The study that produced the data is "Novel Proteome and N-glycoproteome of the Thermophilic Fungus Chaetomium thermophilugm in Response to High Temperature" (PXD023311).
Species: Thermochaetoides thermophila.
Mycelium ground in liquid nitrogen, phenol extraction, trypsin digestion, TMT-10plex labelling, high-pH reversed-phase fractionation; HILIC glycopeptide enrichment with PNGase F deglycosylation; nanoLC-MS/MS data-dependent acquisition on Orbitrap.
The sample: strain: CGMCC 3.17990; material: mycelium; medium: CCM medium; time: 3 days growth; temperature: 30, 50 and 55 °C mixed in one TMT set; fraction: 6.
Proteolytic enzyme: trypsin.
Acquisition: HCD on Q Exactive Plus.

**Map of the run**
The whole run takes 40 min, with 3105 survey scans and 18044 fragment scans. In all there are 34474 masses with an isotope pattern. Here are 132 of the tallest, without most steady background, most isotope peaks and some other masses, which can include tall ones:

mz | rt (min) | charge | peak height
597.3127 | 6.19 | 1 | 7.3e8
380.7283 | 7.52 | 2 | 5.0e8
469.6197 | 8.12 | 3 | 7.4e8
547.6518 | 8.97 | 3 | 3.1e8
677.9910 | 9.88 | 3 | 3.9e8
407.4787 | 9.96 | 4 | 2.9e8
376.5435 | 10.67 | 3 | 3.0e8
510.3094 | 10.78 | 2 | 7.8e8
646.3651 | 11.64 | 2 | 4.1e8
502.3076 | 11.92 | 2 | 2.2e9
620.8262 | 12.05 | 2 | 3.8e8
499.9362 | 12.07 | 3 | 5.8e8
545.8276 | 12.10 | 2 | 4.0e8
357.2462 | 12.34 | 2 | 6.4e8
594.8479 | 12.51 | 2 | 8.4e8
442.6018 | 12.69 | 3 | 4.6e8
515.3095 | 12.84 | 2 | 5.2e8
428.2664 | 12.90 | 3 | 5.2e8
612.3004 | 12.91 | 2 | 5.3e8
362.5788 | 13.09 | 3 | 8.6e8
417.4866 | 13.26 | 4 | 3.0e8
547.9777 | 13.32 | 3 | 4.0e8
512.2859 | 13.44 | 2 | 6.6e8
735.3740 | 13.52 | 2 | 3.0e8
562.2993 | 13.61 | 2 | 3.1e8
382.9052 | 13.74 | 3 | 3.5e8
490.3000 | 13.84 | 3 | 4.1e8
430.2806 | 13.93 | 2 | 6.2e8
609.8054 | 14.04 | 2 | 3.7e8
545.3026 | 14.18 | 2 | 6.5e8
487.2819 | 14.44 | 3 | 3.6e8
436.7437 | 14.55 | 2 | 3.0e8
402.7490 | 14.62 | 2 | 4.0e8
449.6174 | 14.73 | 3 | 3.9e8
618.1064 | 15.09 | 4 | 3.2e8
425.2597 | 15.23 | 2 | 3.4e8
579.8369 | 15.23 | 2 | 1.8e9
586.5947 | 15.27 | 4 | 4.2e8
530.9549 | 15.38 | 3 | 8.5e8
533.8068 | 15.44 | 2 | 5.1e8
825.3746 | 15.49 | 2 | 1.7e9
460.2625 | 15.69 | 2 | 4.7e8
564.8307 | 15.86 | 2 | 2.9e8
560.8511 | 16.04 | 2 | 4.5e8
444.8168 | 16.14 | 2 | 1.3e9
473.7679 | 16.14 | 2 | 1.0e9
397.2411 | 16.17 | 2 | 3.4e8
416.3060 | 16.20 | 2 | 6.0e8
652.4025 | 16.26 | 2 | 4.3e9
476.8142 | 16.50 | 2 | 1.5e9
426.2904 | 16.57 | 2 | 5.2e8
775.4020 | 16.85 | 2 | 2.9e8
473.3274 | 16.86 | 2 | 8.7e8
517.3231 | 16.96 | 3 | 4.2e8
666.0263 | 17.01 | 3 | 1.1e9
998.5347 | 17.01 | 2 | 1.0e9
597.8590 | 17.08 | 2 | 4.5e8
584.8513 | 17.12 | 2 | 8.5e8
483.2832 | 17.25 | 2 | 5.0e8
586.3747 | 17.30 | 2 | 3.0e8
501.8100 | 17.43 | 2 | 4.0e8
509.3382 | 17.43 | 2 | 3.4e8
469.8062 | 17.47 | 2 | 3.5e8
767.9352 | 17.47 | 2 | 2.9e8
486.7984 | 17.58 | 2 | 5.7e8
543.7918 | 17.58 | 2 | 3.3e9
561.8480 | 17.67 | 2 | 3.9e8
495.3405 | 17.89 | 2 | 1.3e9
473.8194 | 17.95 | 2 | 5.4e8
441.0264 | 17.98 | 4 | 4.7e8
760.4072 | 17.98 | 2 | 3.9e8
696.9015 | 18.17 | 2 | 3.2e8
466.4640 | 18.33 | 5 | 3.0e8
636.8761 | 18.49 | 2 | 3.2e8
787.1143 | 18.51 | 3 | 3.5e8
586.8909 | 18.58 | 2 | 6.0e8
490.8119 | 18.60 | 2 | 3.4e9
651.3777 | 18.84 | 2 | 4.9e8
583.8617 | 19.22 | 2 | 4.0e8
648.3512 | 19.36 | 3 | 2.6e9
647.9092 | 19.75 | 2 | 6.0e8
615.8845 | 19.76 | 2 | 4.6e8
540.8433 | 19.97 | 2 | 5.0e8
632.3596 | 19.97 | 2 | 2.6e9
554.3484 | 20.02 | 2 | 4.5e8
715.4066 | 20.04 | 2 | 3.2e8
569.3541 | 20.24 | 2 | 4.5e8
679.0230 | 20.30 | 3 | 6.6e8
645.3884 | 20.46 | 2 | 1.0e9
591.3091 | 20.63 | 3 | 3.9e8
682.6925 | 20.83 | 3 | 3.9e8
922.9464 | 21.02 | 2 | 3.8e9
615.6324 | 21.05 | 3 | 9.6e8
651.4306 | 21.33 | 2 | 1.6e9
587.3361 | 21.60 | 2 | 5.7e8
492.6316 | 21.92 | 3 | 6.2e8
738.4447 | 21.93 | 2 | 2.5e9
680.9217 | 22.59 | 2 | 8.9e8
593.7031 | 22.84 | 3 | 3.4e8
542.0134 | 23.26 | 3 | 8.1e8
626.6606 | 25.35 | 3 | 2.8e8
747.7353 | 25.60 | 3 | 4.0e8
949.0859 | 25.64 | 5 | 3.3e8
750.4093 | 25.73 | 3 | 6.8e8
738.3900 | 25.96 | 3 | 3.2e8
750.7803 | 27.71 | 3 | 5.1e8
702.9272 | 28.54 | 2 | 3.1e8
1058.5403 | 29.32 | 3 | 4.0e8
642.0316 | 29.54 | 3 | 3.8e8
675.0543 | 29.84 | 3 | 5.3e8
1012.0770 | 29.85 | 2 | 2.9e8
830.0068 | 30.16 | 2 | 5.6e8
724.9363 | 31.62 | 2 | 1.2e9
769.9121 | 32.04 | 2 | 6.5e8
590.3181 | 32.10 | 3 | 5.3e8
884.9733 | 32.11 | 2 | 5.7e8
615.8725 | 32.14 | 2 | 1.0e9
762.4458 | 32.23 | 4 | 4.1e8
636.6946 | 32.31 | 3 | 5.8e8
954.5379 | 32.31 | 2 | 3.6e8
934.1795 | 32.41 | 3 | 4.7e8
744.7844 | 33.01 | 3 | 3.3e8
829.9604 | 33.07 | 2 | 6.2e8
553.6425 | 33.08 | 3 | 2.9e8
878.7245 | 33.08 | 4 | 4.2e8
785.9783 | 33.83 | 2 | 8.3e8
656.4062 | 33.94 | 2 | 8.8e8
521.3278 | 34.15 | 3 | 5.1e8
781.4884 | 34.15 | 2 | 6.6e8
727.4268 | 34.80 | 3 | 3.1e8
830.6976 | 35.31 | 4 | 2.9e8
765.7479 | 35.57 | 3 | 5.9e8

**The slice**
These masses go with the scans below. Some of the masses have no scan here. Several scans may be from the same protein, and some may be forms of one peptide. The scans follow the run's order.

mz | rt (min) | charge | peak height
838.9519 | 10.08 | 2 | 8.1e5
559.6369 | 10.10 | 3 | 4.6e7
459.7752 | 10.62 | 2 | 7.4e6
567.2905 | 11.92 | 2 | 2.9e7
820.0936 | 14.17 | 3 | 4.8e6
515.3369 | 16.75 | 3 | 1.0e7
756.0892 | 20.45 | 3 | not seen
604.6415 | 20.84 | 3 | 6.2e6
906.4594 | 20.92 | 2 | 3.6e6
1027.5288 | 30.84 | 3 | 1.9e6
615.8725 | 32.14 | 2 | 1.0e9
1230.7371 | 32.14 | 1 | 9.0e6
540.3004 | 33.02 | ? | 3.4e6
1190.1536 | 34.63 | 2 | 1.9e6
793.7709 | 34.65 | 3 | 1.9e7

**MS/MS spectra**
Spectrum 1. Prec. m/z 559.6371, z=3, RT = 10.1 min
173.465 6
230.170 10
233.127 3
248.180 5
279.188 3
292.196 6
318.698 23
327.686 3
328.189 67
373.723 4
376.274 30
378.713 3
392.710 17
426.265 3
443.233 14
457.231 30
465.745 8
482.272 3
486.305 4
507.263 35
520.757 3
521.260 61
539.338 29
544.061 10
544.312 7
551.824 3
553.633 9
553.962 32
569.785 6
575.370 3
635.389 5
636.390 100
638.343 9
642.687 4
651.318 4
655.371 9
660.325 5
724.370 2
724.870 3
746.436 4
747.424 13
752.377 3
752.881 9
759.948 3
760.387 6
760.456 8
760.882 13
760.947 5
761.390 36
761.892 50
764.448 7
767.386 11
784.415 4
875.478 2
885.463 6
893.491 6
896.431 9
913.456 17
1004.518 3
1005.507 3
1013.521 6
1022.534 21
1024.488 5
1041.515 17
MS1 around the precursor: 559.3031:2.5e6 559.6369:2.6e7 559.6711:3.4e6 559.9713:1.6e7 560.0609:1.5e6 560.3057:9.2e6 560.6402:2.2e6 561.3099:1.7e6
Match: [TMT6plex]-RGPDEEQPYK[TMT6plex]
Confidence: near certain
Could also be: none close
Protein: Uncharacterized protein (CTHT_0026990, G0S6V3, Chaetomium thermophilum)
Fragment matches:
636.390 → y3+
328.189 → b4++
521.260 → b7++
553.962 → prec-NH3+++
457.231 → b6++
376.274 → y1+
539.338 → y2+
318.698 → y3++
1022.534 → y6+
1041.515 → b7+
913.456 → b6+
392.710 → b5++
747.424 → y4-NH3+
767.386 → b5-NH3+
230.170 → tag ion
553.633 → prec-H2O+++
638.343 → b4-NH3+
896.431 → b6-NH3+
655.371 → b4+
764.448 → y4+
893.491 → y5+
569.785 → b8++
885.463 → a6+
1013.521 → a7+
1024.488 → b7-NH3+
784.415 → b5+
651.318 → b9++
746.436 → y4-H2O+
426.265 → b2-NH3+
1004.518 → y6-H2O+
1005.507 → y6-NH3+
875.478 → y5-H2O+

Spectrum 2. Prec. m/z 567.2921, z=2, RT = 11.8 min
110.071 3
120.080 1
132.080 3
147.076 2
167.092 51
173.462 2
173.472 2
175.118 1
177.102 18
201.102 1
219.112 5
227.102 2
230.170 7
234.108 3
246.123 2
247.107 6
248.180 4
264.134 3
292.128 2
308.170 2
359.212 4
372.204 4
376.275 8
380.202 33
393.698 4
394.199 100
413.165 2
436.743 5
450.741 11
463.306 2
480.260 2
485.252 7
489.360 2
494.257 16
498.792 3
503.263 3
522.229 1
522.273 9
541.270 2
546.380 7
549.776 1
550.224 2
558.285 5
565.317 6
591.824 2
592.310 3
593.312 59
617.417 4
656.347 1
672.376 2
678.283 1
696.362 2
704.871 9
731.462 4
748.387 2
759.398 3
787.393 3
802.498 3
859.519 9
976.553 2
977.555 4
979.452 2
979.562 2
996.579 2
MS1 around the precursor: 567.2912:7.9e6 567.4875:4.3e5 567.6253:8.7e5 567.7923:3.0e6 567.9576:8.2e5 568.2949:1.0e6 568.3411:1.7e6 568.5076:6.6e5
Match: [TMT6plex]-EYAH[Carbamidomethyl]LSQ
Confidence: very likely
Could also be: none close
Protein: Isovaleryl-CoA dehydrogenase-like protein (CTHT_0013310, G0S1E5, Chaetomium thermophilum)
Fragment matches:
394.199 → b4++
593.312 → b3+
494.257 → b6++
450.741 → b5++
522.273 → b2+
230.170 → tag ion
485.252 → b6-H2O++
565.317 → a3+
558.285 → prec-H2O++
359.212 → b1+
787.393 → b4+
759.398 → a4+
110.071 → imm. H
234.108 → y2+
147.076 → y1+
541.270 → y4+
308.170 → int(H[Carbamidomethyl]L)

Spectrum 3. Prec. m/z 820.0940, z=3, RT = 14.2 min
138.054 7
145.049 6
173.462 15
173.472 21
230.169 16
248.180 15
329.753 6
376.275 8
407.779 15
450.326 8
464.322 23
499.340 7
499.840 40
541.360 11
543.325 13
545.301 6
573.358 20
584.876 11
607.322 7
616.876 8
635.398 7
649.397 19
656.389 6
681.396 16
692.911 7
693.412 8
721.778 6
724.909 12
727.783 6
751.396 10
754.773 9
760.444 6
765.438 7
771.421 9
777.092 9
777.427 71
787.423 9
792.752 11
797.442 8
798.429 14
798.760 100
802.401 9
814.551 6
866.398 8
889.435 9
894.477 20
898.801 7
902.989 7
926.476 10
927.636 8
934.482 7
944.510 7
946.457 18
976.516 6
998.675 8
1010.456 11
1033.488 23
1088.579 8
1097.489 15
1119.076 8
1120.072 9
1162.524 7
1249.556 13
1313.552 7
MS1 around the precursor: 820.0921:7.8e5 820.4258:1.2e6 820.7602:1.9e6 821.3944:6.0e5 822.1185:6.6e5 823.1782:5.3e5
Match: [TMT6plex]-K[TMT6plex]VGALAM[Oxidation]SESGSGSDVVSM[Oxidation]R
Confidence: very likely
Could also be: none close
Protein: Isovaleryl-CoA dehydrogenase-like protein (CTHT_0013310, G0S1E5, Chaetomium thermophilum)
Fragment matches:
798.760 → prec-CH4SO+++
499.840 → b6++
464.322 → b5++
1033.488 → y11-CH4SO+
573.358 → b7++
946.457 → y10-CH4SO+
681.396 → b9++
230.169 → tag ion
407.779 → b4++
1097.489 → y11+
1249.556 → y13-CH4SO+
543.325 → y5-CH4SO+
724.909 → b10++
1010.456 → y10+
926.476 → b15++
889.435 → y9-CH4SO+
802.401 → y8-CH4SO+
998.675 → b6+
866.398 → y8+
616.876 → b8++
927.636 → b5+
1313.552 → y13+
607.322 → y5+
1162.524 → y12-CH4SO+
814.551 → b4+

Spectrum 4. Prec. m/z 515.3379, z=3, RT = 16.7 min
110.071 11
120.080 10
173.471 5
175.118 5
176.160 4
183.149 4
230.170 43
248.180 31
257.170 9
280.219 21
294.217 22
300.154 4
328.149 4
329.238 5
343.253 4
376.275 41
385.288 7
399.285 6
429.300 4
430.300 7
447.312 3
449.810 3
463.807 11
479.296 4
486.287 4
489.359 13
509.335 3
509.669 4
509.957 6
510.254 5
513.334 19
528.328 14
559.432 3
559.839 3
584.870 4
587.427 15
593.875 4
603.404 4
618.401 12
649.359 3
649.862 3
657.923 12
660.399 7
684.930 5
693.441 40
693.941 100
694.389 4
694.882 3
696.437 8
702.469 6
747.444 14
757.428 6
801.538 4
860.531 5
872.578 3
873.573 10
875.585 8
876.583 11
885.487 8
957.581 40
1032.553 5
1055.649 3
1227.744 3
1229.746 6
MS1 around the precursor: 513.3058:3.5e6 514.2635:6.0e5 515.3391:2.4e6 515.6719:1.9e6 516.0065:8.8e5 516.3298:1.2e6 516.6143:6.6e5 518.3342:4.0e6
Match: [TMT6plex]-K[TMT6plex]PLEEIK[TMT6plex]
Confidence: near certain
Could also be: none close
Protein: Reductase-like protein (CTHT_0041900, G0SAD6, Chaetomium thermophilum)
Fragment matches:
230.170 → tag ion
376.275 → y1+
957.581 → y6+
294.217 → b1++
587.427 → b1+
528.328 → b5++
747.444 → y4+
489.359 → y2+
618.401 → y3+
463.807 → b4++
399.285 → b3++
860.531 → y5+
509.669 → prec-H2O+++ iso1
584.870 → b6++
479.296 → y6++
1055.649 → b5+
559.432 → a1+
509.335 → prec-H2O+++

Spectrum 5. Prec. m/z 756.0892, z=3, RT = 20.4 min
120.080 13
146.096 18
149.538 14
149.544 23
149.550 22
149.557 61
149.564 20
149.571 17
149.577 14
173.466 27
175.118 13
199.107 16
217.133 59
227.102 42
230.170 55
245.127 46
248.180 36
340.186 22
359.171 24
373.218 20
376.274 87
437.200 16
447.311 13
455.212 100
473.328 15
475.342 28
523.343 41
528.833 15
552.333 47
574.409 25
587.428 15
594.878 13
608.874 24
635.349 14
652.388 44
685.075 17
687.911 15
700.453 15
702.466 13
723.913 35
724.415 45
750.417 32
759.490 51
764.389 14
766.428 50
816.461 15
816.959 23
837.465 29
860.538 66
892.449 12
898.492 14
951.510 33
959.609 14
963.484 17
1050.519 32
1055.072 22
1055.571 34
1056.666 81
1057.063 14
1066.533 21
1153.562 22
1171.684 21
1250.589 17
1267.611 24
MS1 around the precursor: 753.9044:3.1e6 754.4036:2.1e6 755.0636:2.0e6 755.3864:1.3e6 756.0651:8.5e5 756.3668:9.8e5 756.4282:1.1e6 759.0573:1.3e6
Match: [TMT6plex]-K[TMT6plex]PFASNLSAQEYVPTR
Confidence: near certain
Could also be: none close
Protein: Protein arginine methyltransferase NDUFAF7 (CTHT_0060880, G0SF57, Chaetomium thermophilum)
Fragment matches:
230.170 → tag ion
552.333 → b6++
652.388 → b8++
1050.519 → y9+
750.417 → prec-NH3+++
608.874 → b7++
816.959 → b11++ iso1
373.218 → y3+
963.484 → y8+
587.428 → b1+
687.911 → b9++
816.461 → b11++
764.389 → y6+
635.349 → y5+
175.118 → y1+
120.080 → imm. F
892.449 → y7+

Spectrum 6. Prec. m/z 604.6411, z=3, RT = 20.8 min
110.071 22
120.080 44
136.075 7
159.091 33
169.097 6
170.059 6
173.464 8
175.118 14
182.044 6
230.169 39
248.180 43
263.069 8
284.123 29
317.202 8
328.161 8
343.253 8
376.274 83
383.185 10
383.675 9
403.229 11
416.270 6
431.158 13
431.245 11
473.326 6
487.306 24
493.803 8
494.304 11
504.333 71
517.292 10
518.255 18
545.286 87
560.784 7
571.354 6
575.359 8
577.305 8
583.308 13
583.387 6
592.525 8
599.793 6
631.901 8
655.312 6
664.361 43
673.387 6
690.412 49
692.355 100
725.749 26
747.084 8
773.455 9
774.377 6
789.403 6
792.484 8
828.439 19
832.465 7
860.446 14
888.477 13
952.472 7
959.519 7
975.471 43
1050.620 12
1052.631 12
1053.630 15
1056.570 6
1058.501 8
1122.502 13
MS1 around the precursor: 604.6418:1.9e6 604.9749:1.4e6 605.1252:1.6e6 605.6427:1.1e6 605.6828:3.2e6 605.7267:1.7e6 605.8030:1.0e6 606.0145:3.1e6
Match: [TMT6plex]-SNNFPADM[Oxidation]WQK[TMT6plex]
Confidence: near certain
Could also be: none close
Protein: Isovaleryl-CoA dehydrogenase-like protein (CTHT_0013310, G0S1E5, Chaetomium thermophilum)
Fragment matches:
692.355 → b4+
545.286 → b3+
376.274 → y1+
504.333 → y2+
690.412 → y3+
120.080 → imm. F
664.361 → a4+
975.471 → b7+
230.169 → tag ion
159.091 → imm. W
284.123 → int(PAD)
487.306 → y2-NH3+
860.446 → b6+
431.158 → int(PADM[Oxidation])
583.308 → prec-CH4SO+++
888.477 → y5-CH4SO+
1122.502 → b8+
431.245 → b2+
517.292 → a3+
1058.501 → b8-CH4SO+
263.069 → int(DM[Oxidation])
317.202 → b1+
952.472 → y5+
560.784 → y7++
959.519 → y6-CH4SO+
169.097 → int(PA)
673.387 → y3-NH3+
1056.570 → y7-CH4SO+
789.403 → b5+

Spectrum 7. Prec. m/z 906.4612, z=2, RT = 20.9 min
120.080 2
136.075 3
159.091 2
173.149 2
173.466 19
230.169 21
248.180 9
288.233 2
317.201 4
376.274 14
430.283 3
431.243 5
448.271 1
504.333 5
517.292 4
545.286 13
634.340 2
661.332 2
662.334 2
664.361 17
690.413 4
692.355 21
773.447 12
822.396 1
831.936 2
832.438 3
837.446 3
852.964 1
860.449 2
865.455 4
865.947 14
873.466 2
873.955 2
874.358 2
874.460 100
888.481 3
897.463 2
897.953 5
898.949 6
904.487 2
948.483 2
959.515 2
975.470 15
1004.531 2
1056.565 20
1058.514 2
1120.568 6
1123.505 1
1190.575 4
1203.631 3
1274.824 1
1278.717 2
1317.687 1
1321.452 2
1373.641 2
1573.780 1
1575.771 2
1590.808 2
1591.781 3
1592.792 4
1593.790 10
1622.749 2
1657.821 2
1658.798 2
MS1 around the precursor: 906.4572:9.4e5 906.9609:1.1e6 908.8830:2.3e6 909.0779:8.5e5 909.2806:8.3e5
The same neutral mass as scan 6, in a different charge state and at about the same time. Shared peaks include that scan's b2+, b3+, b4+, b6+, b7+, y1+, y2+ and y3+.
Match: [TMT6plex]-SNNFPADM[Oxidation]WQK[TMT6plex]
Confidence: near certain
Could also be: none close
Protein: Isovaleryl-CoA dehydrogenase-like protein (CTHT_0013310, G0S1E5, Chaetomium thermophilum)
Fragment matches:
874.460 → prec-CH4SO++
692.355 → b4+
230.169 → tag ion
1056.565 → y7-CH4SO+
664.361 → a4+
975.470 → b7+
376.274 → y1+
545.286 → b3+
773.447 → y4-CH4SO+
1120.568 → y7+
431.243 → b2+
504.333 → y2+
897.953 → prec-NH3++
517.292 → a3+
690.413 → y3+
317.201 → b1+
888.481 → y5-CH4SO+
837.446 → y4+
1203.631 → y8-CH4SO+
860.449 → b6+
959.515 → y6-CH4SO+
159.091 → imm. W
1058.514 → b8-CH4SO+
120.080 → imm. F

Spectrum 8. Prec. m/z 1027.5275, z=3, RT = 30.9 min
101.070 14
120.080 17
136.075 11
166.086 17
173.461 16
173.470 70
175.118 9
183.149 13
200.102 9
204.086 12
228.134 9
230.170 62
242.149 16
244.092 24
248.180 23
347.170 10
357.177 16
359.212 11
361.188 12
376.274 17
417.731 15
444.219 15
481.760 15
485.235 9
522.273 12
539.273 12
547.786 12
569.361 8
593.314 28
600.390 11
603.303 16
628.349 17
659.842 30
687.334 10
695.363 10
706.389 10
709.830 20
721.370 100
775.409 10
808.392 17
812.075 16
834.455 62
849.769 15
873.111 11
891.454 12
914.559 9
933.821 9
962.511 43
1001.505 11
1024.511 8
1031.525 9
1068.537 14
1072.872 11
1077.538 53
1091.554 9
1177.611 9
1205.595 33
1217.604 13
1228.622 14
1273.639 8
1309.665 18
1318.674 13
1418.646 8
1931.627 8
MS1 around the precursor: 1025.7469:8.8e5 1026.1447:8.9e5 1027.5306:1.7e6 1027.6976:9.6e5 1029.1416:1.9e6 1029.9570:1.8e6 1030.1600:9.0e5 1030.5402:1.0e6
Match: [TMT6plex]-EYAQLQDQLAATNAAIHNHNLAVQAF
Confidence: very likely
Could also be: none close
Protein: RNA binding protein (CTHT_0023360, G0S4S5, Chaetomium thermophilum)
Fragment matches:
721.370 → b4+
834.455 → b5+
230.170 → tag ion
1077.538 → b7+
962.511 → b6+
1205.595 → b8+
593.314 → b3+
120.080 → imm. F
166.086 → y1+
357.177 → int(LQD)
101.070 → imm. Q
1318.674 → b9+
522.273 → b2+
359.212 → b1+
136.075 → imm. Y
347.170 → y3-H2O+
485.235 → int(QLQD)
1091.554 → b18++
1273.639 → b21++

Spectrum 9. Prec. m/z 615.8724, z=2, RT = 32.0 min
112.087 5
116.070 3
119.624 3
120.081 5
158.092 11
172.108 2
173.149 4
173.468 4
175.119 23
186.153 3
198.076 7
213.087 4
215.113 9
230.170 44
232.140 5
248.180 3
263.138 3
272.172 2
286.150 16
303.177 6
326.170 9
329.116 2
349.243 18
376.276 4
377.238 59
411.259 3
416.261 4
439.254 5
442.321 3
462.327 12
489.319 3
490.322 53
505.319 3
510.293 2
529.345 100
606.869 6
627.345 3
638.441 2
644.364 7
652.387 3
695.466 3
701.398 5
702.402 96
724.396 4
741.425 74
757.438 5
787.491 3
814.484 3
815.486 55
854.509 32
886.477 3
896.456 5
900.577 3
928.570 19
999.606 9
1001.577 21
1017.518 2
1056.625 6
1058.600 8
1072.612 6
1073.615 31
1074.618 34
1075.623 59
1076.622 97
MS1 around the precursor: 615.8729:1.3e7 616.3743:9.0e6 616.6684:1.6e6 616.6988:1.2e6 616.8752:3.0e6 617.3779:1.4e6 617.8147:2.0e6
Match: [TMT6plex]-FLPDLIAGR
Confidence: near certain
Could also be: none close
Protein: Isovaleryl-CoA dehydrogenase-like protein (CTHT_0013310, G0S1E5, Chaetomium thermophilum)
Fragment matches:
529.345 → y5+
702.402 → b4+
741.425 → y7+
377.238 → b1+
815.486 → b5+
490.322 → b2+
230.170 → tag ion
854.509 → y8+
175.119 → y1+
928.570 → b6+
349.243 → a1+
286.150 → y3-NH3+
462.327 → a2+
158.092 → y1-NH3+
326.170 → int(LPD)
215.113 → y2-NH3+
999.606 → b7+
303.177 → y3+
1056.625 → b8+
606.869 → prec-H2O++
232.140 → y2+
439.254 → int(LPDL)
120.081 → imm. F
112.087 → imm. R-NH3
416.261 → y4+
724.396 → y7-NH3+
213.087 → int(PD)
787.491 → a5+
900.577 → a6+
627.345 → y6-NH3+
510.293 → int(PDLIA)

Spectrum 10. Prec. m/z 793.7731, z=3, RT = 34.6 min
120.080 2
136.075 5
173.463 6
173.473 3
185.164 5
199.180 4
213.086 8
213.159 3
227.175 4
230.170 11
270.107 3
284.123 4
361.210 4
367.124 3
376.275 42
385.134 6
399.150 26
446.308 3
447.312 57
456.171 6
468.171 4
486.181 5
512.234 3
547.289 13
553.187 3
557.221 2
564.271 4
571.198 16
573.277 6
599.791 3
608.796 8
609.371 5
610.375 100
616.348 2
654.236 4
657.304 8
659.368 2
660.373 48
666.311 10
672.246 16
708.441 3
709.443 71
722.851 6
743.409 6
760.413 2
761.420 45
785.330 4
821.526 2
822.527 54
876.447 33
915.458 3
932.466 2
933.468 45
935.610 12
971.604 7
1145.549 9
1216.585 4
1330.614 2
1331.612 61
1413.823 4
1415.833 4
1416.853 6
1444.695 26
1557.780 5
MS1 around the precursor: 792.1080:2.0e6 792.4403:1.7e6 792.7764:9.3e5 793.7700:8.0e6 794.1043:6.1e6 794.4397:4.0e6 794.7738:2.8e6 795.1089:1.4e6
Match: [TMT6plex]-MWITN[Deamidated]GPDADLIIVYAK[TMT6plex]
Confidence: near certain
Could also be: none close
Protein: Isovaleryl-CoA dehydrogenase-like protein (CTHT_0013310, G0S1E5, Chaetomium thermophilum)
Fragment matches:
610.375 → y3+
709.443 → y4+
1331.612 → b10+
447.312 → y2+
822.527 → y5+
660.373 → b3+
761.420 → b4+
933.468 → b6+
376.275 → y1+
876.447 → b5+
399.150 → int(PDAD)
1444.695 → b11+
547.289 → b2+
935.610 → y6+
230.170 → tag ion
1145.549 → b8+
213.086 → int(PD)
743.409 → b4-H2O+
385.134 → int(N[Deamidated]GPD)
609.371 → y9-NH3++
1557.780 → b12+
185.164 → int(IV-CO)
136.075 → imm. Y
227.175 → int(LI)
1216.585 → b9+
361.210 → b1+
199.180 → int(LI-CO)
284.123 → int(PDA)
915.458 → b6-H2O+
213.159 → int(IV)
270.107 → int(N[Deamidated]GP)
512.234 → int(PDADL)

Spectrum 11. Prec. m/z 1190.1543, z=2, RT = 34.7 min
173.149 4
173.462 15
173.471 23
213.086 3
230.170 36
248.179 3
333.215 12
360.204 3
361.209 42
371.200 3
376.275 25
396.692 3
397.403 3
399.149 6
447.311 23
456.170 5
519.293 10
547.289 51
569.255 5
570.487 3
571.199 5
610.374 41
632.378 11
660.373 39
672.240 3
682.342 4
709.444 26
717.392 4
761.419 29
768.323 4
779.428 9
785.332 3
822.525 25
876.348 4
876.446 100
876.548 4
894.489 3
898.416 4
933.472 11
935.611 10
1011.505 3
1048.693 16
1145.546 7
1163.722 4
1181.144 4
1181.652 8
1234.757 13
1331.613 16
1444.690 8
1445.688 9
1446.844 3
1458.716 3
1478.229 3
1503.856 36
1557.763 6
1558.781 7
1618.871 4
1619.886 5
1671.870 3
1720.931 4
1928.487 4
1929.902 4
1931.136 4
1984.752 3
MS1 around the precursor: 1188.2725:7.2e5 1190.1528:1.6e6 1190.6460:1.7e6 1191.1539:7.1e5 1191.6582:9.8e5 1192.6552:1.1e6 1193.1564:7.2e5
The same neutral mass as scan 10, in a different charge state and at about the same time. The peaks in common include scan 10's b10+, b11+, y1+, y2+, y3+, y4+, y5+ and y6+.
Match: [TMT6plex]-MWITN[Deamidated]GPDADLIIVYAK[TMT6plex]
Confidence: near certain
Could also be: none close
Protein: Isovaleryl-CoA dehydrogenase-like protein (CTHT_0013310, G0S1E5, Chaetomium thermophilum)
Fragment matches:
876.446 → b5+
547.289 → b2+
361.209 → b1+
610.374 → y3+
660.373 → b3+
1503.856 → y12+
230.170 → tag ion
761.419 → b4+
709.444 → y4+
376.275 → y1+
822.525 → y5+
447.311 → y2+
1048.693 → y7+
1331.613 → b10+
1234.757 → y9+
333.215 → a1+
632.378 → a3+
933.472 → b6+
519.293 → a2+
935.611 → y6+
1445.688 → b11+ iso1
1181.652 → prec-H2O++ iso1
1444.690 → b11+
1145.546 → b8+
399.149 → int(PDAD)
1619.886 → y13+ iso1
1618.871 → y13+
1163.722 → y8+
1181.144 → prec-H2O++
213.086 → int(PD)
1446.844 → y11+

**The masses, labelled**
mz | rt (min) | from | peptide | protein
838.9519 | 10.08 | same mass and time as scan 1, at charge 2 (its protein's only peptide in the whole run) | [TMT6plex]-RGPDEEQPYK[TMT6plex] | Uncharacterized protein (G0S6V3) (rests on one peptide)
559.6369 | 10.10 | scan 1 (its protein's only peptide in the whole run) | [TMT6plex]-RGPDEEQPYK[TMT6plex] | Uncharacterized protein (G0S6V3) (rests on one peptide)
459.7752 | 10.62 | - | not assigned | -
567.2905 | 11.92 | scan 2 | [TMT6plex]-EYAH[Carbamidomethyl]LSQ | Isovaleryl-CoA dehydrogenase-like protein (G0S1E5)
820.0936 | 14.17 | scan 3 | [TMT6plex]-K[TMT6plex]VGALAM[Oxidation]SESGSGSDVVSM[Oxidation]R | Isovaleryl-CoA dehydrogenase-like protein (G0S1E5)
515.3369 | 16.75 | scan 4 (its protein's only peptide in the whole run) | [TMT6plex]-K[TMT6plex]PLEEIK[TMT6plex] | Reductase-like protein (G0SAD6) (rests on one peptide)
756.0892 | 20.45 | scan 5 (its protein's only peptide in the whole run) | [TMT6plex]-K[TMT6plex]PFASNLSAQEYVPTR | Protein arginine methyltransferase NDUFAF7 (G0SF57) (rests on one peptide)
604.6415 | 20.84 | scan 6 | [TMT6plex]-SNNFPADM[Oxidation]WQK[TMT6plex] | Isovaleryl-CoA dehydrogenase-like protein (G0S1E5)
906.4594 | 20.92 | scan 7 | [TMT6plex]-SNNFPADM[Oxidation]WQK[TMT6plex] | Isovaleryl-CoA dehydrogenase-like protein (G0S1E5)
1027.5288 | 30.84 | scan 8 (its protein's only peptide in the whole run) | [TMT6plex]-EYAQLQDQLAATNAAIHNHNLAVQAF | RNA binding protein (G0S4S5) (rests on one peptide)
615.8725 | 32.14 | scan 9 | [TMT6plex]-FLPDLIAGR | Isovaleryl-CoA dehydrogenase-like protein (G0S1E5)
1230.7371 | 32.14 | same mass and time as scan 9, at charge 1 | [TMT6plex]-FLPDLIAGR | Isovaleryl-CoA dehydrogenase-like protein (G0S1E5)
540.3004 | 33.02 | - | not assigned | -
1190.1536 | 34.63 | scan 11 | [TMT6plex]-MWITN[Deamidated]GPDADLIIVYAK[TMT6plex] | Isovaleryl-CoA dehydrogenase-like protein (G0S1E5)
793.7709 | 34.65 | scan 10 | [TMT6plex]-MWITN[Deamidated]GPDADLIIVYAK[TMT6plex] | Isovaleryl-CoA dehydrogenase-like protein (G0S1E5)

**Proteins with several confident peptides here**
- Scans 2, 3, 6, 7, 9, 10 and 11: 5 peptides of Isovaleryl-CoA dehydrogenase-like protein (CTHT_0013310, G0S1E5, Chaetomium thermophilum). These scans cover residues 83-93, 159-187, 204-220 and 433-439 of its 439 residues.